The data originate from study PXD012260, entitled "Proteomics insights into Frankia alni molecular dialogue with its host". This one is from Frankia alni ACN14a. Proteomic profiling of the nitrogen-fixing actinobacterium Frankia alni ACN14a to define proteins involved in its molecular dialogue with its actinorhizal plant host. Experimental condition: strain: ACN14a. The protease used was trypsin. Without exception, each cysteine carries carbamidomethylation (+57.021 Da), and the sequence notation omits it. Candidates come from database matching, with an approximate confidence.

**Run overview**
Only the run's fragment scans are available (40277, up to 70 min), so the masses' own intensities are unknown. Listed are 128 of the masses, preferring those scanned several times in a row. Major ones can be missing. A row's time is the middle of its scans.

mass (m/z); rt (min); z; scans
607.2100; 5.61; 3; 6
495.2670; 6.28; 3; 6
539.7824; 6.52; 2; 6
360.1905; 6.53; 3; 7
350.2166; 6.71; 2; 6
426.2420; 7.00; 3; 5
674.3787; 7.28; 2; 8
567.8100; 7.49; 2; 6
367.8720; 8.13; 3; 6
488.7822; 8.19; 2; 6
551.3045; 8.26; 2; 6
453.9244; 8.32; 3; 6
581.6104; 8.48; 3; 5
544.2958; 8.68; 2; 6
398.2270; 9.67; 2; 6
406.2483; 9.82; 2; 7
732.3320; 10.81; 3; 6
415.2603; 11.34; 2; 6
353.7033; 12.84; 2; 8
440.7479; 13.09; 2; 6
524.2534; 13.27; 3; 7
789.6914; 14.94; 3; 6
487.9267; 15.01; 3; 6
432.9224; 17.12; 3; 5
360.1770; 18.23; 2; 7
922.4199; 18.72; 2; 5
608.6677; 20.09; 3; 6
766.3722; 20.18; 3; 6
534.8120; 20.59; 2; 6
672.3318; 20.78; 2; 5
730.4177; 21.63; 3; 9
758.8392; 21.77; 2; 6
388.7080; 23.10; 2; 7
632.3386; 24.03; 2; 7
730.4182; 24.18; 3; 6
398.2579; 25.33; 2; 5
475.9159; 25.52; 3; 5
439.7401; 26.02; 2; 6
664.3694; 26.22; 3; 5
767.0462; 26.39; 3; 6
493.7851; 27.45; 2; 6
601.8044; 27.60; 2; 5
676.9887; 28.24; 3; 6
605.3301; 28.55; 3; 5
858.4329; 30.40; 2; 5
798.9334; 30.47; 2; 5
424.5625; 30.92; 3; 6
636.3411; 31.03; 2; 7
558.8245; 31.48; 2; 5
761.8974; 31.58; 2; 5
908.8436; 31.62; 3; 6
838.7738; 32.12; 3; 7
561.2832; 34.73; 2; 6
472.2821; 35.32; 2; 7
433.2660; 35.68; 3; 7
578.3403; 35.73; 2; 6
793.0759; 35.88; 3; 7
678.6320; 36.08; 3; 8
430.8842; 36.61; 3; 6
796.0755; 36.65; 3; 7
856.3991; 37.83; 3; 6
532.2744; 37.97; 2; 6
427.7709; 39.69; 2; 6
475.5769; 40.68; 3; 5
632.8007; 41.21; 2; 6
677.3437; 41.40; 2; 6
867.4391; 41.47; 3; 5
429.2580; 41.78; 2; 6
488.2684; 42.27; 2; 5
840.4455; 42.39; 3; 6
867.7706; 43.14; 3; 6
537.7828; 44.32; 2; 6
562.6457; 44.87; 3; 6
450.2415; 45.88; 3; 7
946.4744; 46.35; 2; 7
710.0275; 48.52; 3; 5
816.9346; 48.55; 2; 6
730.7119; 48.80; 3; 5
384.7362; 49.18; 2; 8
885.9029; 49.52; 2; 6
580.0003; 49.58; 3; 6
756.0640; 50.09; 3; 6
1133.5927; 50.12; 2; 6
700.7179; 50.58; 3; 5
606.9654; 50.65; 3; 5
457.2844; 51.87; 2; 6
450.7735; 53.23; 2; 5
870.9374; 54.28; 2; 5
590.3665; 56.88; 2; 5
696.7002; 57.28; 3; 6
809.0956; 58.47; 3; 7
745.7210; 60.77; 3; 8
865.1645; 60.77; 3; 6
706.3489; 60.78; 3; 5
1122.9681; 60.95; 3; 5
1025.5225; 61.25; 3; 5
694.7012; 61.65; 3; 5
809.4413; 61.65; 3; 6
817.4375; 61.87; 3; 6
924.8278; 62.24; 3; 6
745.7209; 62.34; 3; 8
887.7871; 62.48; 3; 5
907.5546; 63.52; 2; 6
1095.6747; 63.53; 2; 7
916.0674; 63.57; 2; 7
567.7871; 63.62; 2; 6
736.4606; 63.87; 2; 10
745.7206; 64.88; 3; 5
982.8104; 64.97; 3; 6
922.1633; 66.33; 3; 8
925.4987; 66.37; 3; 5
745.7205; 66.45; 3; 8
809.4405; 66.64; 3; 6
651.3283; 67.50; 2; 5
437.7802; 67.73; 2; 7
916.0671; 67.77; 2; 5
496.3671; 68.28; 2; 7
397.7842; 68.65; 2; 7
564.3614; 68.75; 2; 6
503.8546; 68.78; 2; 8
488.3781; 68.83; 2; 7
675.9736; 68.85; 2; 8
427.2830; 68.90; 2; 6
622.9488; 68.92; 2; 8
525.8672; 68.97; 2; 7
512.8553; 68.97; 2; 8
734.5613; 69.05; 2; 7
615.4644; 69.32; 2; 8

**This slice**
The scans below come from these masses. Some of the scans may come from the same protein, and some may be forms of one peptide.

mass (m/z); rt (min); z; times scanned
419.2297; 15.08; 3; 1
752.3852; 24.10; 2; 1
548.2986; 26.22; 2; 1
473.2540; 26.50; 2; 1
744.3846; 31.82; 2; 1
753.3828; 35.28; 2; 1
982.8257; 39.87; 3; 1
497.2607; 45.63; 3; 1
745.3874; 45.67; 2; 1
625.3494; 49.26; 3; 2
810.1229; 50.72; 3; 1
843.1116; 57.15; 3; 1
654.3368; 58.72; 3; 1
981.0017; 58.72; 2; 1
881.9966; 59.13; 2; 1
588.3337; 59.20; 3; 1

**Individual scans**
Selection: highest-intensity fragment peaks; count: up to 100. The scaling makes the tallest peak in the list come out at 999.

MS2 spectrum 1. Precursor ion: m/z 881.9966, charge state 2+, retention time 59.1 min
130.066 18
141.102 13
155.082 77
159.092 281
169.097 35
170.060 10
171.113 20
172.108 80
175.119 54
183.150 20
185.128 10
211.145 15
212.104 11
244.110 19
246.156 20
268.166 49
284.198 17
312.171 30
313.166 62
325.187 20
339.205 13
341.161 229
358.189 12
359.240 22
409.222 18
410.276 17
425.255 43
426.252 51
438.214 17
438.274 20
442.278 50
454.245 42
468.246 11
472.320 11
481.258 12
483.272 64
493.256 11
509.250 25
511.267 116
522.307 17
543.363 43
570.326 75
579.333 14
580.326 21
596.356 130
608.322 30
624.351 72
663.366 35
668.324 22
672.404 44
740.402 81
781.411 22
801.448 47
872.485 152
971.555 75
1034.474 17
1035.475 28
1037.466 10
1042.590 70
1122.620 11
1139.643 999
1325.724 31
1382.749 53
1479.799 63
Proposed sequence: LGLPGWPAVAEEAIIAR
Probability correct: 99%
Labelled peaks:
1139.643,y11
159.092,immonium W
341.161,int(PGW)
872.485,y8
596.356,a6
740.402,y14 2+
155.082,int(PG)
971.555,y9
570.326,y11 2+
624.351,b6
1042.590,y10
1479.799,y14
175.119,y1
1382.749,y13
268.166,int(GLP)
801.448,y7
672.404,y6
543.363,y5
454.245,int(LPGW)
169.097,int(PA)
663.366,y12 2+
1325.724,y12
608.322,int(PGWPAV)
509.250,int(PGWPA)
359.240,y3
246.156,y2
183.150,int(LP-CO)
325.187,int(GLPG)
438.274,b5
171.113,b2
244.110,int(GW)
284.198,b3
438.214,int(PGWP)
410.276,a5
211.145,int(LP)
339.205,int(PAVA)
141.102,int(PA-CO)
1122.620,y11-NH3
472.320,y4
468.246,int(PAVAE)
185.128,int(AI)

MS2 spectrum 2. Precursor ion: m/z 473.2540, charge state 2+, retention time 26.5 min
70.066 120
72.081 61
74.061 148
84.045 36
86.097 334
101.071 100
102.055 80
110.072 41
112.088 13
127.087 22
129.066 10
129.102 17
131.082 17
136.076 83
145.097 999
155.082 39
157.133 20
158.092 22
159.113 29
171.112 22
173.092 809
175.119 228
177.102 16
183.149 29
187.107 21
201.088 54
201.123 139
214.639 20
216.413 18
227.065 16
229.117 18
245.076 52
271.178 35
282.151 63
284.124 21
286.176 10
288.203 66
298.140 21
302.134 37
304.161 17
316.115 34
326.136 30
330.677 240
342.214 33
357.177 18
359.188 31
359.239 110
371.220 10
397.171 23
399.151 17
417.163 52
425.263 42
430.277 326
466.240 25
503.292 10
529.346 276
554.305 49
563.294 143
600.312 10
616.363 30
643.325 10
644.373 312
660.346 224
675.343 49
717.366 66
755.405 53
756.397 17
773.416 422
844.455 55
Proposed sequence: TAEDVAALR
Probability correct: 99%
Labelled peaks:
145.097,a2
173.092,b2
773.416,y7
86.097,immonium L/I
430.277,y4
644.373,y6
529.346,y5
175.119,y1
74.061,a1
359.239,y3
102.055,immonium E
288.203,y2
72.081,immonium V
844.455,y8
201.088,int(AE)
755.405,y7-H2O
417.163,b4
245.076,int(ED)
155.082,b2-H2O
302.134,b3
84.045,immonium E-H2O
271.178,y2-NH3
316.115,int(AED)
342.214,y3-NH3
158.092,y1-NH3
171.112,int(VA)
284.124,b3-H2O
357.177,int(DVAA)
756.397,y7-NH3
399.151,b4-H2O
227.065,int(ED-H2O)
112.088,immonium R-NH3
Likely also present: TALPPAGYR/2 at m/z 473.26, with b3 286.176, y4 466.240, y5 563.294, y6 660.346

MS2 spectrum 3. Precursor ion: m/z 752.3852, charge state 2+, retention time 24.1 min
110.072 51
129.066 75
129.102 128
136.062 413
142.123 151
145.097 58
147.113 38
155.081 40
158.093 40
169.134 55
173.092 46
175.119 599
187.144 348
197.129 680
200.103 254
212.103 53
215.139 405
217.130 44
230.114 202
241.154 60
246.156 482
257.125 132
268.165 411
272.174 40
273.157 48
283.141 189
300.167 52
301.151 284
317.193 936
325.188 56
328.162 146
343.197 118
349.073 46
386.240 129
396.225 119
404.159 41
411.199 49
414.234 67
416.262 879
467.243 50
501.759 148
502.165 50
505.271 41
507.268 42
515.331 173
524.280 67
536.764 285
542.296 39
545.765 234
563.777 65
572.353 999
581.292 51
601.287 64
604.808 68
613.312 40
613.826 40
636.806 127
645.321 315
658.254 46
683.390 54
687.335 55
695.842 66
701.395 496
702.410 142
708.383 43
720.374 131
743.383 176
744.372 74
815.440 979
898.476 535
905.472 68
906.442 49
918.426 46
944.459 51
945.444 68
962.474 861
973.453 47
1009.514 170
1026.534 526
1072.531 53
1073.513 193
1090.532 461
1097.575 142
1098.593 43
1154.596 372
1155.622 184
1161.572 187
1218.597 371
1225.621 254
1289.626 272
Proposed sequence: LTAGAQM(+15.99)NEGVVAAR
Probability correct: 99%
Labelled peaks:
572.353,y6
815.440,y8
317.193,y3
416.262,y4
962.474,y9
197.129,b2-H2O
175.119,y1
898.476,y9-CH4SO
1026.534,y10-CH4SO
701.395,y7
246.156,y2
1090.532,y10
268.165,b3-H2O
215.139,b2
1154.596,y12-CH4SO
1218.597,y12
187.144,a2
645.321,y13 2+
536.764,y10-H2O 2+
301.151,int(TAGA)
1289.626,y13
200.103,int(AQ)
545.765,y10 2+
230.114,int(TAG)
1073.513,y10-NH3
1161.572,y11
743.383,parent-H2O 2+
515.331,y5
328.162,int(AGAQ)
1097.575,y11-CH4SO
257.125,int(GAQ)
386.240,a5
636.806,y13-NH3 2+
396.225,b5-H2O
343.197,b4
129.066,int(AG)
945.444,y9-NH3
414.234,b5
524.280,b6-H2O
695.842,y14 2+
601.287,y12-NH3 2+
145.097,int(TA-CO)
325.188,b4-H2O
687.335,y14-NH3 2+
683.390,y7-H2O
212.103,int(TAG-H2O)
1072.531,y10-H2O
300.167,y3-NH3
944.459,y9-H2O
581.292,y11 2+
173.092,int(TA)
404.159,int(GAQM(+15.99))
158.093,y1-NH3
155.081,int(TA-H2O)
542.296,b6

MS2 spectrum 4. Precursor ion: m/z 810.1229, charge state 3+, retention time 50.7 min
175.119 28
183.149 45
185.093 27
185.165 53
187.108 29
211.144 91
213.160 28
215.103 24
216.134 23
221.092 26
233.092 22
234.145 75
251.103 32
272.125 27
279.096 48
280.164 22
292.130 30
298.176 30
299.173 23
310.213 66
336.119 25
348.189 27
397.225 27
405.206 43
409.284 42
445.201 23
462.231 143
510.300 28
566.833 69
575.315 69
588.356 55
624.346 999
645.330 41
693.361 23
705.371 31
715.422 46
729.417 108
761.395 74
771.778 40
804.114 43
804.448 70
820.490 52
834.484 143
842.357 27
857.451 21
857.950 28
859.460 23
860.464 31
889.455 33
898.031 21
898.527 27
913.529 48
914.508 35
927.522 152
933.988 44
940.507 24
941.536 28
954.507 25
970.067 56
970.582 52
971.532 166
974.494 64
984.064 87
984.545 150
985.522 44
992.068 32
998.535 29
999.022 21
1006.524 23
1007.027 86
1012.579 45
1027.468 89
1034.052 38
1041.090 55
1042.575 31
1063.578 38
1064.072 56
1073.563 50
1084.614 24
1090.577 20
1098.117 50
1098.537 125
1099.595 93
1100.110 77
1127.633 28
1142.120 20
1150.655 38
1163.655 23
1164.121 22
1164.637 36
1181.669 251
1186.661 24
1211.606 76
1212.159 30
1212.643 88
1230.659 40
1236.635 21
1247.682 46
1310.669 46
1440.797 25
Proposed sequence: DVIARPRPVQDPIPIWIGGNSK
Probability correct: 99%
Labelled peaks:
624.346,b11 2+
1181.669,y11
971.532,y9
927.522,b16 2+
834.484,b15 2+
462.231,y5
729.417,b13 2+
211.144,int(PI)
984.064,b17 2+
234.145,y2
761.395,y7
804.448,parent-NH3 3+
575.315,y6
566.833,b10 2+
1041.090,b19 2+
185.165,int(VI-CO)
1098.117,b20 2+
1247.682,b11
183.149,int(PI-CO)
1012.579,b18 2+
405.206,y4
804.114,parent-H2O 3+
1230.659,b11-NH3
771.778,y21 3+
1164.637,y11-NH3
1042.575,y19-NH3 2+
187.108,a2
213.160,int(VI)
397.225,int(PIW)
348.189,y3
954.507,y9-NH3
1440.797,b13-NH3
1084.614,y10
215.103,b2
216.134,y2-H2O
445.201,y5-NH3
1163.655,y11-H2O
857.451,y8-NH3

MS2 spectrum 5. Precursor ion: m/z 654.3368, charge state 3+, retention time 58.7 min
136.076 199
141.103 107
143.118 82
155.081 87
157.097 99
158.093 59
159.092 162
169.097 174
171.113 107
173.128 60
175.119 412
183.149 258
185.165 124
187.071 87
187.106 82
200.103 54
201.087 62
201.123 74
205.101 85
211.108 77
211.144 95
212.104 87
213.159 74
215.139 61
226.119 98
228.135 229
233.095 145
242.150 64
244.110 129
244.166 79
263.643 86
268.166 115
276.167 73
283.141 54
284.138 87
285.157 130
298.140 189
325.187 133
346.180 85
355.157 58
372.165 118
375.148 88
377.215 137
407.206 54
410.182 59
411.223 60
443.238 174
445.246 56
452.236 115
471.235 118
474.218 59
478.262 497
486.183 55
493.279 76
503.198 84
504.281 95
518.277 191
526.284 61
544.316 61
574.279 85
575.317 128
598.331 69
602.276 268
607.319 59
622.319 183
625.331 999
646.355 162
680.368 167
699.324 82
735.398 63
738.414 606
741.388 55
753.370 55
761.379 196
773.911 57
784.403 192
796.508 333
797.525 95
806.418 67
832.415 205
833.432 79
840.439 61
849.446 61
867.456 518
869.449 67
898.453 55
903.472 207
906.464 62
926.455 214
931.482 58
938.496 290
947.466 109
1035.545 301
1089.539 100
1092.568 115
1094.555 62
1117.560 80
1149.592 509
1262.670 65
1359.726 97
Proposed sequence: VQGWMPLGGPAELFTTTR
Probability correct: 99%
Labelled peaks:
625.331,y5
738.414,y6
867.456,y7
1149.592,y11
478.262,y4
175.119,y1
1035.545,y9
938.496,y8
602.276,b5
183.149,int(PL-CO)
228.135,b2
926.455,b9
518.277,y9 2+
298.140,int(PAE)
169.097,int(PA)
443.238,a4
680.368,y13 2+
159.092,immonium W
377.215,y3
325.187,int(PLGG)
285.157,b3
244.110,int(GW)
372.165,int(QGW)
471.235,b4
268.166,int(PLG)
1092.568,y10
171.113,int(LG)
141.103,int(PA-CO)
226.119,int(GPA)
1359.726,y13
211.144,int(PL)
375.148,int(GWM)
155.081,int(GP)
212.104,int(GGP)
574.279,a5
143.118,int(LG-CO)
699.324,b6
211.108,b2-NH3
493.279,int(PLGGPA)
276.167,y2
1262.670,y12
201.087,int(AE)
1094.555,b11
849.446,y7-H2O
411.223,int(PAEL)
158.093,y1-NH3
607.319,y5-H2O
283.141,int(GGPA)

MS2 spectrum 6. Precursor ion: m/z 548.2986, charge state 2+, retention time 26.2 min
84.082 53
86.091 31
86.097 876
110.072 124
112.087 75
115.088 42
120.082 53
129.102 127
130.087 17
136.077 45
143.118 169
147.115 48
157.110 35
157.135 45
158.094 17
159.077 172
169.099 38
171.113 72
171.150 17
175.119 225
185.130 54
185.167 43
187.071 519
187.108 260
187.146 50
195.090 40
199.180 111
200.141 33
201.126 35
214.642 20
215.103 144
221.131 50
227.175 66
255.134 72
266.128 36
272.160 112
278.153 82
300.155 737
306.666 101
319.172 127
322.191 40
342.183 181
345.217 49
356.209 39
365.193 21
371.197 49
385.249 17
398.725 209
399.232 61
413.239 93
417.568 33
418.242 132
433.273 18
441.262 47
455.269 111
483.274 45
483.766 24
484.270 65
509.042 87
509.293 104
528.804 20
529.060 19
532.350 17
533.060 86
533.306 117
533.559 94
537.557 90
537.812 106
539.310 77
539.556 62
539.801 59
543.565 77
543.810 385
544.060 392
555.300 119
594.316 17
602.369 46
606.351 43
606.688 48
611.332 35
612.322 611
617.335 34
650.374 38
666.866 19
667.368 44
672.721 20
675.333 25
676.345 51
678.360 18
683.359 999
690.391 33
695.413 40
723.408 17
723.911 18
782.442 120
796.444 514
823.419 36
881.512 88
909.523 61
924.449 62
Proposed sequence: DALLAGHVGSR
Probability correct: 99%
Labelled peaks:
683.359,y7
86.097,immonium L/I
300.155,b3
612.322,y6
187.071,b2
796.444,y8
175.119,y1
398.725,y8 2+
342.183,y7 2+
159.077,a2
418.242,y4
319.172,y3
110.072,immonium H
555.300,y5
272.160,a3
455.269,y9 2+
199.180,int(LL-CO)
306.666,y6 2+
413.239,b4
278.153,y5 2+
112.087,immonium R-NH3
227.175,int(LL)
909.523,y9
185.130,int(AL)
157.135,int(AL-CO)
195.090,int(GH)
157.110,y1-H2O
365.193,int(AGHV)
678.360,b7
158.094,y1-NH3
594.316,y6-H2O

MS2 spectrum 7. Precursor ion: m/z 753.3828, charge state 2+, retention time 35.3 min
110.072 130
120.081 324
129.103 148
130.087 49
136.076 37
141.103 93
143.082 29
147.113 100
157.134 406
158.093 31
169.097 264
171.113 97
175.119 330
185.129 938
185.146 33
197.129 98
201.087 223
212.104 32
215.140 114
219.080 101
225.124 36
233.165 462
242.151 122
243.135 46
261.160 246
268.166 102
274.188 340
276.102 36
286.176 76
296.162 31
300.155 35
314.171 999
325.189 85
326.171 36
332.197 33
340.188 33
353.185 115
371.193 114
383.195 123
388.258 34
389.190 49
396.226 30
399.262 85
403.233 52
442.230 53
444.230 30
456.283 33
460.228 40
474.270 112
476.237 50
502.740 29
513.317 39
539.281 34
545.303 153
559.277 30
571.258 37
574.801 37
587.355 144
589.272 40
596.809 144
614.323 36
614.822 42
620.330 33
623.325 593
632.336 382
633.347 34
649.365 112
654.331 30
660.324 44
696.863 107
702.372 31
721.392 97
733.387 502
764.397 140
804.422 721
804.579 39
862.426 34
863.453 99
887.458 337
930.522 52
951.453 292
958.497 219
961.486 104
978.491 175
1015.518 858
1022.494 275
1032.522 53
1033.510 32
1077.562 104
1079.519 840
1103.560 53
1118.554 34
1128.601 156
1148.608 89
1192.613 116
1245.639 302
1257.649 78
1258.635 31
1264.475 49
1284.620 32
Proposed sequence: LAELGAM(+15.99)ATSAAEVR
Probability correct: 99%
Labelled peaks:
314.171,b3
185.129,b2
1015.518,y11-CH4SO
1079.519,y11
804.422,y8
733.387,y7
157.134,a2
632.336,y6
274.188,y2
887.458,y9-CH4SO
175.119,y1
951.453,y9
1022.494,y10
201.087,int(AE)
958.497,y10-CH4SO
1128.601,y12-CH4SO
545.303,y5
596.809,y12 2+
242.151,int(LGA)
1192.613,y12
371.193,int(AELG)
215.140,int(EL-CO)
474.270,y4
219.080,int(AM(+15.99))
721.392,parent-CH4SO 2+
171.113,int(LG)
1257.649,y13-CH4SO
286.176,a3
1032.522,b11
1103.560,b12
403.233,y3
476.237,y9 2+
243.135,int(EL)
614.323,y6-H2O
276.102,int(GAM(+15.99))
225.124,int(EL-H2O)
300.155,int(ELG)
296.162,b3-H2O
158.093,y1-NH3
143.082,int(AA)
502.740,y10-H2O 2+

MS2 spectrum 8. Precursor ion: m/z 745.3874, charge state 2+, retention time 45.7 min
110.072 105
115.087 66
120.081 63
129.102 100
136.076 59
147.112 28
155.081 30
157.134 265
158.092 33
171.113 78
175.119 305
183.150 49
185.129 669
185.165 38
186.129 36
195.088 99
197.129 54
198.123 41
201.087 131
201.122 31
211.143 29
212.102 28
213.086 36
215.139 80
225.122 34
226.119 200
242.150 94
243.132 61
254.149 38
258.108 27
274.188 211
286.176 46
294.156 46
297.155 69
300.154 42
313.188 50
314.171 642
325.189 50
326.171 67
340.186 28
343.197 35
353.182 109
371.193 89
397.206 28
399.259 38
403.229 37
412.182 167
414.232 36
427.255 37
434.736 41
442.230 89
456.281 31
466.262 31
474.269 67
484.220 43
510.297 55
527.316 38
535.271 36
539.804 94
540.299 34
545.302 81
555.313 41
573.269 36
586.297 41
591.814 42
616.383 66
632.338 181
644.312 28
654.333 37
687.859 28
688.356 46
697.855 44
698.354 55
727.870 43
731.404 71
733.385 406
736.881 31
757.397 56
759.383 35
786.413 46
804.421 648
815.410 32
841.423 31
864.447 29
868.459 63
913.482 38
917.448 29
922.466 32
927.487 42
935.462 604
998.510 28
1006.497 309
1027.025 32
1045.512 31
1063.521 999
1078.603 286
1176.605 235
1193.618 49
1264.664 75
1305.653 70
Against scan 7, the neutral mass is about 15.99 Da lighter. Recurring here: that scan's y1, y2, y3, y4, y5, y6, y7 and y8. Moved by the same mass: scan 7's y9 to 935.462, y10 to 1006.497, y11 to 1063.521, y12 to 1176.605.
Proposed sequence: LAELGAMATSAAEVR
Probability correct: 99%
Labelled peaks:
1063.521,y11
185.129,b2
804.421,y8
314.171,b3
935.462,y9
733.385,y7
1006.497,y10
175.119,y1
157.134,a2
1176.605,y12
274.188,y2
632.338,y6
201.087,int(AE)
242.150,int(LGA)
371.193,int(AELG)
545.302,y5
215.139,int(EL-CO)
171.113,int(LG)
1305.653,y13
474.269,y4
243.132,int(EL)
757.397,b8
286.176,a3
786.413,y8-H2O
300.154,int(ELG)
555.313,b6
399.259,a4
527.316,a6
427.255,b4
403.229,y3
225.122,int(EL-H2O)
158.092,y1-NH3
736.881,parent-NH3 2+
466.262,b5-H2O
1045.512,y11-H2O
917.448,y9-H2O

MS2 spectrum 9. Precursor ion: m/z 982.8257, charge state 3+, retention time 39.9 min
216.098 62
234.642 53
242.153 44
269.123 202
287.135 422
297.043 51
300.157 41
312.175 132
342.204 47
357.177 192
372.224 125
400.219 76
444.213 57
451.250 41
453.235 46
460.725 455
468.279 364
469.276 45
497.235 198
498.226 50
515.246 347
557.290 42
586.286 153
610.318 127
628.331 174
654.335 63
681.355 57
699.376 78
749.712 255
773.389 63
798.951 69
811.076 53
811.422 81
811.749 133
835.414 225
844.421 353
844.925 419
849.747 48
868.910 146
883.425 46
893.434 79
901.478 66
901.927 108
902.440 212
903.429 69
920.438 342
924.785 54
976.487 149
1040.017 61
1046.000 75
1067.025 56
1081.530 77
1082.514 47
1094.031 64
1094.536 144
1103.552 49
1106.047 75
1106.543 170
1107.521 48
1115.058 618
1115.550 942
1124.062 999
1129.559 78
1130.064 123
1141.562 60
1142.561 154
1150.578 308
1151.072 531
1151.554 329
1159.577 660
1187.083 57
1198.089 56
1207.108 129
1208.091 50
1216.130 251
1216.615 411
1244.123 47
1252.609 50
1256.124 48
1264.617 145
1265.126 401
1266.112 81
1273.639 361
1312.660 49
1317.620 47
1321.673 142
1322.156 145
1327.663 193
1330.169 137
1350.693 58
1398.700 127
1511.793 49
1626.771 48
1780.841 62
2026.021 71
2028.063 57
Proposed sequence: ASQLDIAPAYLDATINRPDHEADRHR picked at isotope +1
Probability correct: 90%
Labelled peaks:
1124.062,y19 2+
1115.550,y19-NH3 2+
1159.577,y20 2+
1115.058,y19-H2O 2+
1151.072,y20-NH3 2+
460.725,y7 2+
287.135,b3
844.925,y14 2+ isotope
1265.126,y22-NH3 2+
468.279,y3
1273.639,y22 2+
844.421,y14 2+
515.246,b5
920.438,y7
1150.578,y20-H2O 2+
1216.130,y21 2+
835.414,y14-H2O 2+
902.440,y7-H2O
269.123,b3-H2O
497.235,b5-H2O
357.177,int(QLD)
628.331,b6
976.487,parent-H2O 3+
1264.617,y22-H2O 2+
1321.673,y23-NH3 2+
1330.169,y23 2+
312.175,y2
1207.108,y21-H2O 2+
610.318,b6-H2O
372.224,a4
901.927,y15 2+
893.434,y15-NH3 2+
699.376,b7
400.219,b4
2026.021,b19
903.429,y7-NH3
654.335,y5
216.098,int(SQ)
1040.017,y17 2+
681.355,b7-H2O
1067.025,y18-NH3 2+
234.642,y3 2+
498.226,b5-NH3
1312.660,b13-NH3
342.204,int(LDI)
451.250,y3-NH3
300.157,int(DIA)

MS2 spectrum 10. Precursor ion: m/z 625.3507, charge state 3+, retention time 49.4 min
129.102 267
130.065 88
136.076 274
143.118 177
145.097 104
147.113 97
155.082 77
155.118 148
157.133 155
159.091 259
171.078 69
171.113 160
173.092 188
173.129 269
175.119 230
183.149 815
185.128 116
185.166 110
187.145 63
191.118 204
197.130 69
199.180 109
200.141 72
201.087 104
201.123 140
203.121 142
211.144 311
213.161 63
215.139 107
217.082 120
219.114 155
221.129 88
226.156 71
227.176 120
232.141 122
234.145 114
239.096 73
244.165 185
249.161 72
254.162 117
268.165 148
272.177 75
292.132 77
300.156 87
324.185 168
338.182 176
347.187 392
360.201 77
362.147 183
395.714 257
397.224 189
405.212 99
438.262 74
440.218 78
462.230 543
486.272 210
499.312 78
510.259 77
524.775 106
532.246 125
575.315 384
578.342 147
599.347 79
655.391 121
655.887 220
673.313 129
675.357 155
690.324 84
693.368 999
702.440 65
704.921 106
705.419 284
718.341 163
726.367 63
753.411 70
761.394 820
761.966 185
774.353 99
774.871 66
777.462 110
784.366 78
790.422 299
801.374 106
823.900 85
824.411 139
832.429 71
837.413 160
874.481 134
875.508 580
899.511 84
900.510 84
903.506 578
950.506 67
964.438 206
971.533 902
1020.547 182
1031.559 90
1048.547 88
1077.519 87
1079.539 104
Relative to scan 4, this peptide measures about 554.32 Da lighter. Shared peaks include that scan's y2, y4, y5, y6, y7 and y9. Shifted by that mass, divided by the ion's charge: that scan's b11 to 693.368 (b6 here), b11 2+ to 347.187 (b6 2+ here).
Proposed sequence: PRPVQDPIPIWIGGNSK
Probability correct: 99%
Labelled peaks:
693.368,b6
971.533,y9
761.394,y7
875.508,a8
903.506,b8
462.230,y5
347.187,b6 2+
575.315,y6
790.422,b7
129.102,y1-H2O
159.091,immonium W
395.714,b7 2+
486.272,y9 2+
397.224,int(PIW)
338.182,b6-H2O 2+
675.357,b6-H2O
578.342,b5
874.481,y8
254.162,b2
234.145,y2
405.212,y4
147.113,y1
440.218,int(PVQD)
753.411,y14-H2O 2+

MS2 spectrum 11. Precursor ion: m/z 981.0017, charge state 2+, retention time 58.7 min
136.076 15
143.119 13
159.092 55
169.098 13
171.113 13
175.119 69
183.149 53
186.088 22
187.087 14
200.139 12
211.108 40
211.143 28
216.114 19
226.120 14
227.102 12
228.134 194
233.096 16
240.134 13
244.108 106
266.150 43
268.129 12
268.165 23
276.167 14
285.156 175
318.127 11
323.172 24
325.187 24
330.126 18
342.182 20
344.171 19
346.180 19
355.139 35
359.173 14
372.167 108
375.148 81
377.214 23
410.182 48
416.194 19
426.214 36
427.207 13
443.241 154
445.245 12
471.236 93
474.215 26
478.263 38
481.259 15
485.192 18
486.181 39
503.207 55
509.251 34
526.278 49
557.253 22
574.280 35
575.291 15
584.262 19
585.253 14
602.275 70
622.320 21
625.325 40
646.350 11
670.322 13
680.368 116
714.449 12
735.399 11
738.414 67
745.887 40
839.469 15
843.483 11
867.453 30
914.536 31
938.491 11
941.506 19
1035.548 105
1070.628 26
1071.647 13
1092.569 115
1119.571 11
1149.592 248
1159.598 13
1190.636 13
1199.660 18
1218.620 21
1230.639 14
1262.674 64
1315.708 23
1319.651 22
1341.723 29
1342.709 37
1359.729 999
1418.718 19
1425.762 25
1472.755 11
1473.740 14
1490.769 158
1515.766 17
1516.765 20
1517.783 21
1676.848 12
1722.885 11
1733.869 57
The same neutral mass as scan 5, at another charge and at about the same time. Shared peaks include scan 5's y7, y8, y9, y10, y11, y12, y13 and y13 2+.
Proposed sequence: VQGWMPLGGPAELFTTTR
Probability correct: 99%
Labelled peaks:
1359.729,y13
1149.592,y11
228.134,b2
285.156,b3
1490.769,y14
443.241,a4
680.368,y13 2+
1092.569,y10
372.167,int(QGW)
244.108,int(GW)
1035.548,y9
471.236,b4
375.148,int(GWM)
602.275,b5
175.119,y1
738.414,y6
1262.674,y12
1733.869,y16
159.092,immonium W
503.207,int(QGWM)
183.149,int(PL-CO)
625.325,y5
745.887,y14 2+
211.108,b2-NH3
478.263,y4
1342.709,y13-NH3
574.280,a5
867.453,y7
1341.723,y13-H2O
211.143,int(PL)
325.187,int(PLGG)
377.214,y3
268.165,int(PLG)
186.088,int(QG)
1319.651,b13-NH3
342.182,int(MPL)
216.114,int(GW-CO)
584.262,b5-H2O
226.120,int(GPA)
276.167,y2
585.253,b5-NH3
1473.740,y14-NH3
169.098,int(PA)
171.113,int(LG)
143.119,int(LG-CO)
200.139,a2
1676.848,y15
268.129,b3-NH3
318.127,int(WM)
938.491,y8
1472.755,y14-H2O
Likely also present: LRELINSDFAAGGGNPEEGVAEAIELLR/3 at m/z 980.84, with y6 714.449, y8 914.536, b8 941.506, y10 1070.628, y11 1199.660, y13 1425.762

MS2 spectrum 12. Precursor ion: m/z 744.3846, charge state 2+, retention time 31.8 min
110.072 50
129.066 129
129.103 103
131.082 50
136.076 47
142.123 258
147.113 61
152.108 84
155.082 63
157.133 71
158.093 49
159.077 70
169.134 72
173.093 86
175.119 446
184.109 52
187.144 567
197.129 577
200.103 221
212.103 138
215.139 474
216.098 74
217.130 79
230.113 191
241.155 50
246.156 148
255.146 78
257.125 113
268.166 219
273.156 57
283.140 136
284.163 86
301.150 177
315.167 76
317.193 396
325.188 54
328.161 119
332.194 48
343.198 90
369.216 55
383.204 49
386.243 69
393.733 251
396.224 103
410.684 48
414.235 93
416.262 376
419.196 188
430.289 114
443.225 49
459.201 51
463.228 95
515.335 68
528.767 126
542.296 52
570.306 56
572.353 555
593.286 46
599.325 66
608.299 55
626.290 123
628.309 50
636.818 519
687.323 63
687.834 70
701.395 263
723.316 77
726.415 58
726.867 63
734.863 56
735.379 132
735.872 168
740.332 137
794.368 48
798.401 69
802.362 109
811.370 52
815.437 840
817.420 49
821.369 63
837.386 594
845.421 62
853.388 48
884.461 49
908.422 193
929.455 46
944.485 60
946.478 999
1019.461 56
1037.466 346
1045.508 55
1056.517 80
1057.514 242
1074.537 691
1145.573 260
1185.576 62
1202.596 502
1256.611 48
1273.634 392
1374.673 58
Against scan 3, the neutral mass is about 16.00 Da lighter. Recurring here: scan 3's y1, y2, y3, y4, y5, y6, y7 and y8. Moved by the same mass: that scan's y9 to 946.478, y10 to 1074.537, y11 to 1145.573, y12 to 1202.596, y13 to 1273.634.
Proposed sequence: LTAGAQMNEGVVAAR
Probability correct: 99%
Labelled peaks:
946.478,y9
815.437,y8
1074.537,y10
197.129,b2-H2O
187.144,a2
572.353,y6
1202.596,y12
215.139,b2
175.119,y1
317.193,y3
1273.634,y13
416.262,y4
701.395,y7
1145.573,y11
1057.514,y10-NH3
200.103,int(AQ)
268.166,b3-H2O
230.113,int(TAG)
301.150,int(TAGA)
735.872,parent-NH3 2+
246.156,y2
212.103,int(TAG-H2O)
735.379,parent-H2O 2+
129.066,int(AG)
528.767,y10-H2O 2+
328.161,int(AGAQ)
257.125,int(GAQ)
396.224,b5-H2O
414.235,b5
343.198,b4
173.093,int(TA)
1056.517,y10-H2O
386.243,a5
515.335,y5
155.082,int(TA-H2O)
1185.576,y12-NH3
1374.673,y14
325.188,b4-H2O
542.296,b6
628.309,y13-H2O 2+
158.093,y1-NH3
1256.611,y13-NH3
593.286,y12-NH3 2+
929.455,y9-NH3

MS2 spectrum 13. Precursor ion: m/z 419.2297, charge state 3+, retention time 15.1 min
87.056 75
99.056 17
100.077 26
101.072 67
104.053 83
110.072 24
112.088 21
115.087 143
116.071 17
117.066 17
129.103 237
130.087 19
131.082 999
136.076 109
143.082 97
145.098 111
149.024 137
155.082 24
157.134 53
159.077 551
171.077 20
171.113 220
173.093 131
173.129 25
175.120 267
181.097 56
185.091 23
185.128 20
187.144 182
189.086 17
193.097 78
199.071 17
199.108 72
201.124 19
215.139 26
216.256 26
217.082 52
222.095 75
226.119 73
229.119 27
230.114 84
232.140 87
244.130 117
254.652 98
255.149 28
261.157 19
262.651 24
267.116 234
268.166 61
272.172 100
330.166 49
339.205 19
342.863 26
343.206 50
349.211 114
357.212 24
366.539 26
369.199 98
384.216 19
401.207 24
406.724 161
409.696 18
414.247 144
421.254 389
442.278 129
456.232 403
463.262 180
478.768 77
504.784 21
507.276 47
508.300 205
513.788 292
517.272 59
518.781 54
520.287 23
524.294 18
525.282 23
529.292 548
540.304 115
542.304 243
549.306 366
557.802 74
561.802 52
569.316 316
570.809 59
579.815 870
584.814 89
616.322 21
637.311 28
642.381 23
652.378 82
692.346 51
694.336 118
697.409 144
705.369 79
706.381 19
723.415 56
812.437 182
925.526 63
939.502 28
Proposed sequence: SAATLDKISHGR
Probability correct: 99%
Labelled peaks:
131.082,a2
159.077,b2
456.232,y4
549.306,y10 2+
569.316,y5
513.788,y9 2+
175.120,y1
812.437,y7
463.262,y8 2+
406.724,y7 2+
697.409,y6
244.130,int(AAT)
540.304,y10-H2O 2+
349.211,y6 2+
369.199,y3
232.140,y2
230.114,b3
226.119,int(AAT-H2O)
925.526,y8
330.166,int(TLD)
342.863,y9 3+
366.539,y10 3+
110.072,immonium H
357.212,int(LDK)
401.207,int(ATLD)
504.784,y9-H2O 2+
112.088,immonium R-NH3

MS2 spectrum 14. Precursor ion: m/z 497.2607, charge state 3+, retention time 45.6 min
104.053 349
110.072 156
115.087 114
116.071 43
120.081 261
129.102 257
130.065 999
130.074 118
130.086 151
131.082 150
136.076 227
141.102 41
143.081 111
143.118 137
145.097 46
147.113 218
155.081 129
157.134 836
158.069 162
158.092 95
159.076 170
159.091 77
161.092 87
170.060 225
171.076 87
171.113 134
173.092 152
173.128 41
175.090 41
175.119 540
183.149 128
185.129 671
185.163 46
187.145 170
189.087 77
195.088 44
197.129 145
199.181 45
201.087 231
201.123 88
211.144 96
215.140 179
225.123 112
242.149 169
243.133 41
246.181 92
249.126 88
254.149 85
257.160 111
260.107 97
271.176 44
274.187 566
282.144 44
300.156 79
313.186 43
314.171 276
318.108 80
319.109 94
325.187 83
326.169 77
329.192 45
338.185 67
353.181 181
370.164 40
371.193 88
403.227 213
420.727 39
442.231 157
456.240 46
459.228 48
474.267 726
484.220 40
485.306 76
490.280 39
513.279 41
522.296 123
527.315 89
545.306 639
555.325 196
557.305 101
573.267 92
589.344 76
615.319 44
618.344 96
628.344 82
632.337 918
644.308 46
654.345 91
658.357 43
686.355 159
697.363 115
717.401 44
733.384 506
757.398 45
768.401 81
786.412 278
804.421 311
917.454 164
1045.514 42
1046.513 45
Same neutral mass as scan 8, at another charge and at about the same time. Recurring here: scan 8's y1, y2, y3, y4, y5, y6, y7 and y8.
Proposed sequence: LAELGAMATSAAEVR
Probability correct: 99%
Labelled peaks:
632.337,y6
157.134,a2
474.267,y4
185.129,b2
545.306,y5
274.187,y2
175.119,y1
733.384,y7
104.053,immonium M
804.421,y8
786.412,y8-H2O
314.171,b3
201.087,int(AE)
403.227,y3
215.140,int(EL-CO)
159.076,int(SA)
242.149,int(LGA)
917.454,y9-H2O
686.355,b7
173.092,int(AT)
131.082,int(SA-CO)
143.118,int(LG-CO)
171.113,int(LG)
155.081,int(AT-H2O)
115.087,int(AA-CO)
225.123,int(EL-H2O)
257.160,y2-NH3
143.081,int(AA)
260.107,int(GAM)
158.092,y1-NH3
371.193,int(AELG)
161.092,int(TS-CO)
171.076,int(TS-H2O)
300.156,int(ELG)
189.087,int(TS)
459.228,y9-H2O 2+
145.097,int(AT-CO)
1046.513,y11-H2O isotope
757.398,b8
282.144,int(ELG-H2O)
658.357,a7
1045.514,y11-H2O
243.133,int(EL)

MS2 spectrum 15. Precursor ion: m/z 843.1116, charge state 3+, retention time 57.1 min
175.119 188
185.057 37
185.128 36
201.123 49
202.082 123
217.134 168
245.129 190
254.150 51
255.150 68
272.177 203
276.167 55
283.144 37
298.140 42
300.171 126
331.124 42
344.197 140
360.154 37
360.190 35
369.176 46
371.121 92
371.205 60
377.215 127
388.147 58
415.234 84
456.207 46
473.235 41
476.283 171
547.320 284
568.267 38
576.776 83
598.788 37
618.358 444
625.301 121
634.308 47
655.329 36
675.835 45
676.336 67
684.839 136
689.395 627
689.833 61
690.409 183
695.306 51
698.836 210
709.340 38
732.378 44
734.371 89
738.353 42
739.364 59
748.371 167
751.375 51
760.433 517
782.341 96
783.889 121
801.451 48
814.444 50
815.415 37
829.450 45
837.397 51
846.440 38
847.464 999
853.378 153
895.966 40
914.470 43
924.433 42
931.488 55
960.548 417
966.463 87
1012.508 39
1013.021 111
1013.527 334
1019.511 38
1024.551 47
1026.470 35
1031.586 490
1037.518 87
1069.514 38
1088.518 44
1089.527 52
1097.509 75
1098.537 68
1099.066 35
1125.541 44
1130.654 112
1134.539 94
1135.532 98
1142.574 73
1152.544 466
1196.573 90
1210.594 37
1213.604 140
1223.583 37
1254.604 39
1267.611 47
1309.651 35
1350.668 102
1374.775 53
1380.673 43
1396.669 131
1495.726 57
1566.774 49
Proposed sequence: WLASGGHQSLDPFVALSAAAAVTTR picked at isotope +1
Probability correct: 99%
Labelled peaks:
847.464,y9
689.395,y7
760.433,y8
1031.586,y11
1152.544,b11
618.358,y6
960.548,y10
547.320,y5
698.836,b13 2+
272.177,a2
245.129,int(PF)
175.119,y1
476.283,y4
217.134,int(PF-CO)
748.371,b14 2+
344.197,int(PFV)
1396.669,b13
377.215,y3
300.171,b2
202.082,int(SGG)
783.889,b15 2+
625.301,b12 2+
1130.654,y12
1134.539,b11-H2O
1037.518,b10
415.234,y9-H2O 2+
576.776,b11 2+
689.833,b13-H2O 2+
371.205,b3
739.364,b14-H2O 2+
1495.726,b14
276.167,y2
1374.775,y14
837.397,b8
201.123,int(SL)
1566.774,b15
829.450,y9-H2O
924.433,b9
709.340,b7
568.267,b11-NH3 2+
1019.511,b10-H2O
360.154,int(DPF)
185.128,int(LA)
360.190,y3-NH3

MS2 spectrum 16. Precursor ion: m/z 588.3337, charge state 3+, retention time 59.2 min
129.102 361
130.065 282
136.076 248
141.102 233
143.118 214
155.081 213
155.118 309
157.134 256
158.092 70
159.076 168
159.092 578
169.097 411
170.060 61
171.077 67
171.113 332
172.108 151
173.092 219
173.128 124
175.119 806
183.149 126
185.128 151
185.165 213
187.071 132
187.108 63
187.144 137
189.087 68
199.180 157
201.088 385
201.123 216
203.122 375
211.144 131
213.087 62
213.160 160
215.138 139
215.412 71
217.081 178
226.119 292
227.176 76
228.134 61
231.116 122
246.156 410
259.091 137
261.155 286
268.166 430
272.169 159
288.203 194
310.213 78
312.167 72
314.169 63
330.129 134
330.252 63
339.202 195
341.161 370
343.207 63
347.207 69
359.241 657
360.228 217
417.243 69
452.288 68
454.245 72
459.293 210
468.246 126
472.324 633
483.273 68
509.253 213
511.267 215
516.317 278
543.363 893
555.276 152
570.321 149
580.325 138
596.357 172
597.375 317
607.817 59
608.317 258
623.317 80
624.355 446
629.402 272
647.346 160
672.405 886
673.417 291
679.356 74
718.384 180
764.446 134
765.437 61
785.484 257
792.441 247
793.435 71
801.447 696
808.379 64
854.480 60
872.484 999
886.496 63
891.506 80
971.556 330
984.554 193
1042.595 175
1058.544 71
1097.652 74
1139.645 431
The same neutral mass as scan 1, at another charge and at about the same time. Recurring here: scan 1's y5, y6, y7, y8, y9, y10, y11 and y11 2+.
Proposed sequence: LGLPGWPAVAEEAIIAR
Probability correct: 99%
Labelled peaks:
872.484,y8
543.363,y5
672.405,y6
175.119,y1
801.447,y7
359.241,y3
472.324,y4
159.092,immonium W
624.355,b6
1139.645,y11
268.166,int(GLP)
169.097,int(PA)
246.156,y2
201.088,int(AE)
341.161,int(PGW)
171.113,b2
971.556,y9
608.317,int(PGWPAV)
157.134,int(AI-CO)
792.441,b8
141.102,int(PA-CO)
173.092,int(AE-CO)
143.118,a2
509.253,int(PGWPA)
155.081,int(PG)
339.202,int(PAVA)
1042.595,y10
596.357,a6
199.180,int(II-CO)
185.128,int(AI)
570.321,y11 2+
259.091,int(EE)
330.129,int(AEE)
764.446,a8
211.144,int(LP)
183.149,int(LP-CO)
468.246,int(PAVAE)
891.506,b9
227.176,int(II)
454.245,int(LPGW)
158.092,y1-NH3
314.169,int(EAI)
854.480,y8-H2O

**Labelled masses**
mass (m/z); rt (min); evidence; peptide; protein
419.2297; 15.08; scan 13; SAATLDKISHGR; Alkanesulfonate monooxygenase (FMNH2-dependent aliphatic sulfonate monooxygenase 1) (Q0RKK9)
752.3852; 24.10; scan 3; LTAGAQM(+15.99)NEGVVAAR; pyrC
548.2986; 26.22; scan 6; DALLAGHVGSR; pyrC
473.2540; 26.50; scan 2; TAEDVAALR; pyrC
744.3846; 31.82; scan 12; LTAGAQMNEGVVAAR; pyrC
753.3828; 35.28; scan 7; LAELGAM(+15.99)ATSAAEVR; pyrC
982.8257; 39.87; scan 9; ASQLDIAPAYLDATINRPDHEADRHR picked at isotope +1; Alkanesulfonate monooxygenase (FMNH2-dependent aliphatic sulfonate monooxygenase 1) (Q0RKK9)
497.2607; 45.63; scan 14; LAELGAMATSAAEVR; pyrC
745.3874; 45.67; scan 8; LAELGAMATSAAEVR; pyrC
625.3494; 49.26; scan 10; PRPVQDPIPIWIGGNSK; Alkanesulfonate monooxygenase (FMNH2-dependent aliphatic sulfonate monooxygenase 1) (Q0RKK9)
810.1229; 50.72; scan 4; DVIARPRPVQDPIPIWIGGNSK; Alkanesulfonate monooxygenase (FMNH2-dependent aliphatic sulfonate monooxygenase 1) (Q0RKK9)
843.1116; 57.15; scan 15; WLASGGHQSLDPFVALSAAAAVTTR picked at isotope +1; Alkanesulfonate monooxygenase (FMNH2-dependent aliphatic sulfonate monooxygenase 1) (Q0RKK9)
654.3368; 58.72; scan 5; VQGWMPLGGPAELFTTTR; Alkanesulfonate monooxygenase (FMNH2-dependent aliphatic sulfonate monooxygenase 1) (Q0RKK9)
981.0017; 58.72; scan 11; VQGWMPLGGPAELFTTTR; Alkanesulfonate monooxygenase (FMNH2-dependent aliphatic sulfonate monooxygenase 1) (Q0RKK9)
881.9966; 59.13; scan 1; LGLPGWPAVAEEAIIAR; pyrC
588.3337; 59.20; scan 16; LGLPGWPAVAEEAIIAR; pyrC

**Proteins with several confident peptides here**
- Scans 1, 2, 3, 6, 7, 8, 12, 14 and 16: 5 peptides of Dihydroorotase (pyrC, Q0RF78). These scans cover residues 135-149, 187-229 and 285-293 of its 436 residues.
- Scans 4, 5, 9, 10, 11, 13 and 15: 6 peptides of Alkanesulfonate monooxygenase (FMNH2-dependent aliphatic sulfonate monooxygenase 1) (FRAAL3305, Q0RKK9). These scans cover residues 56-80, 101-112, 167-188, 198-215 and 240-265 of its 303 residues.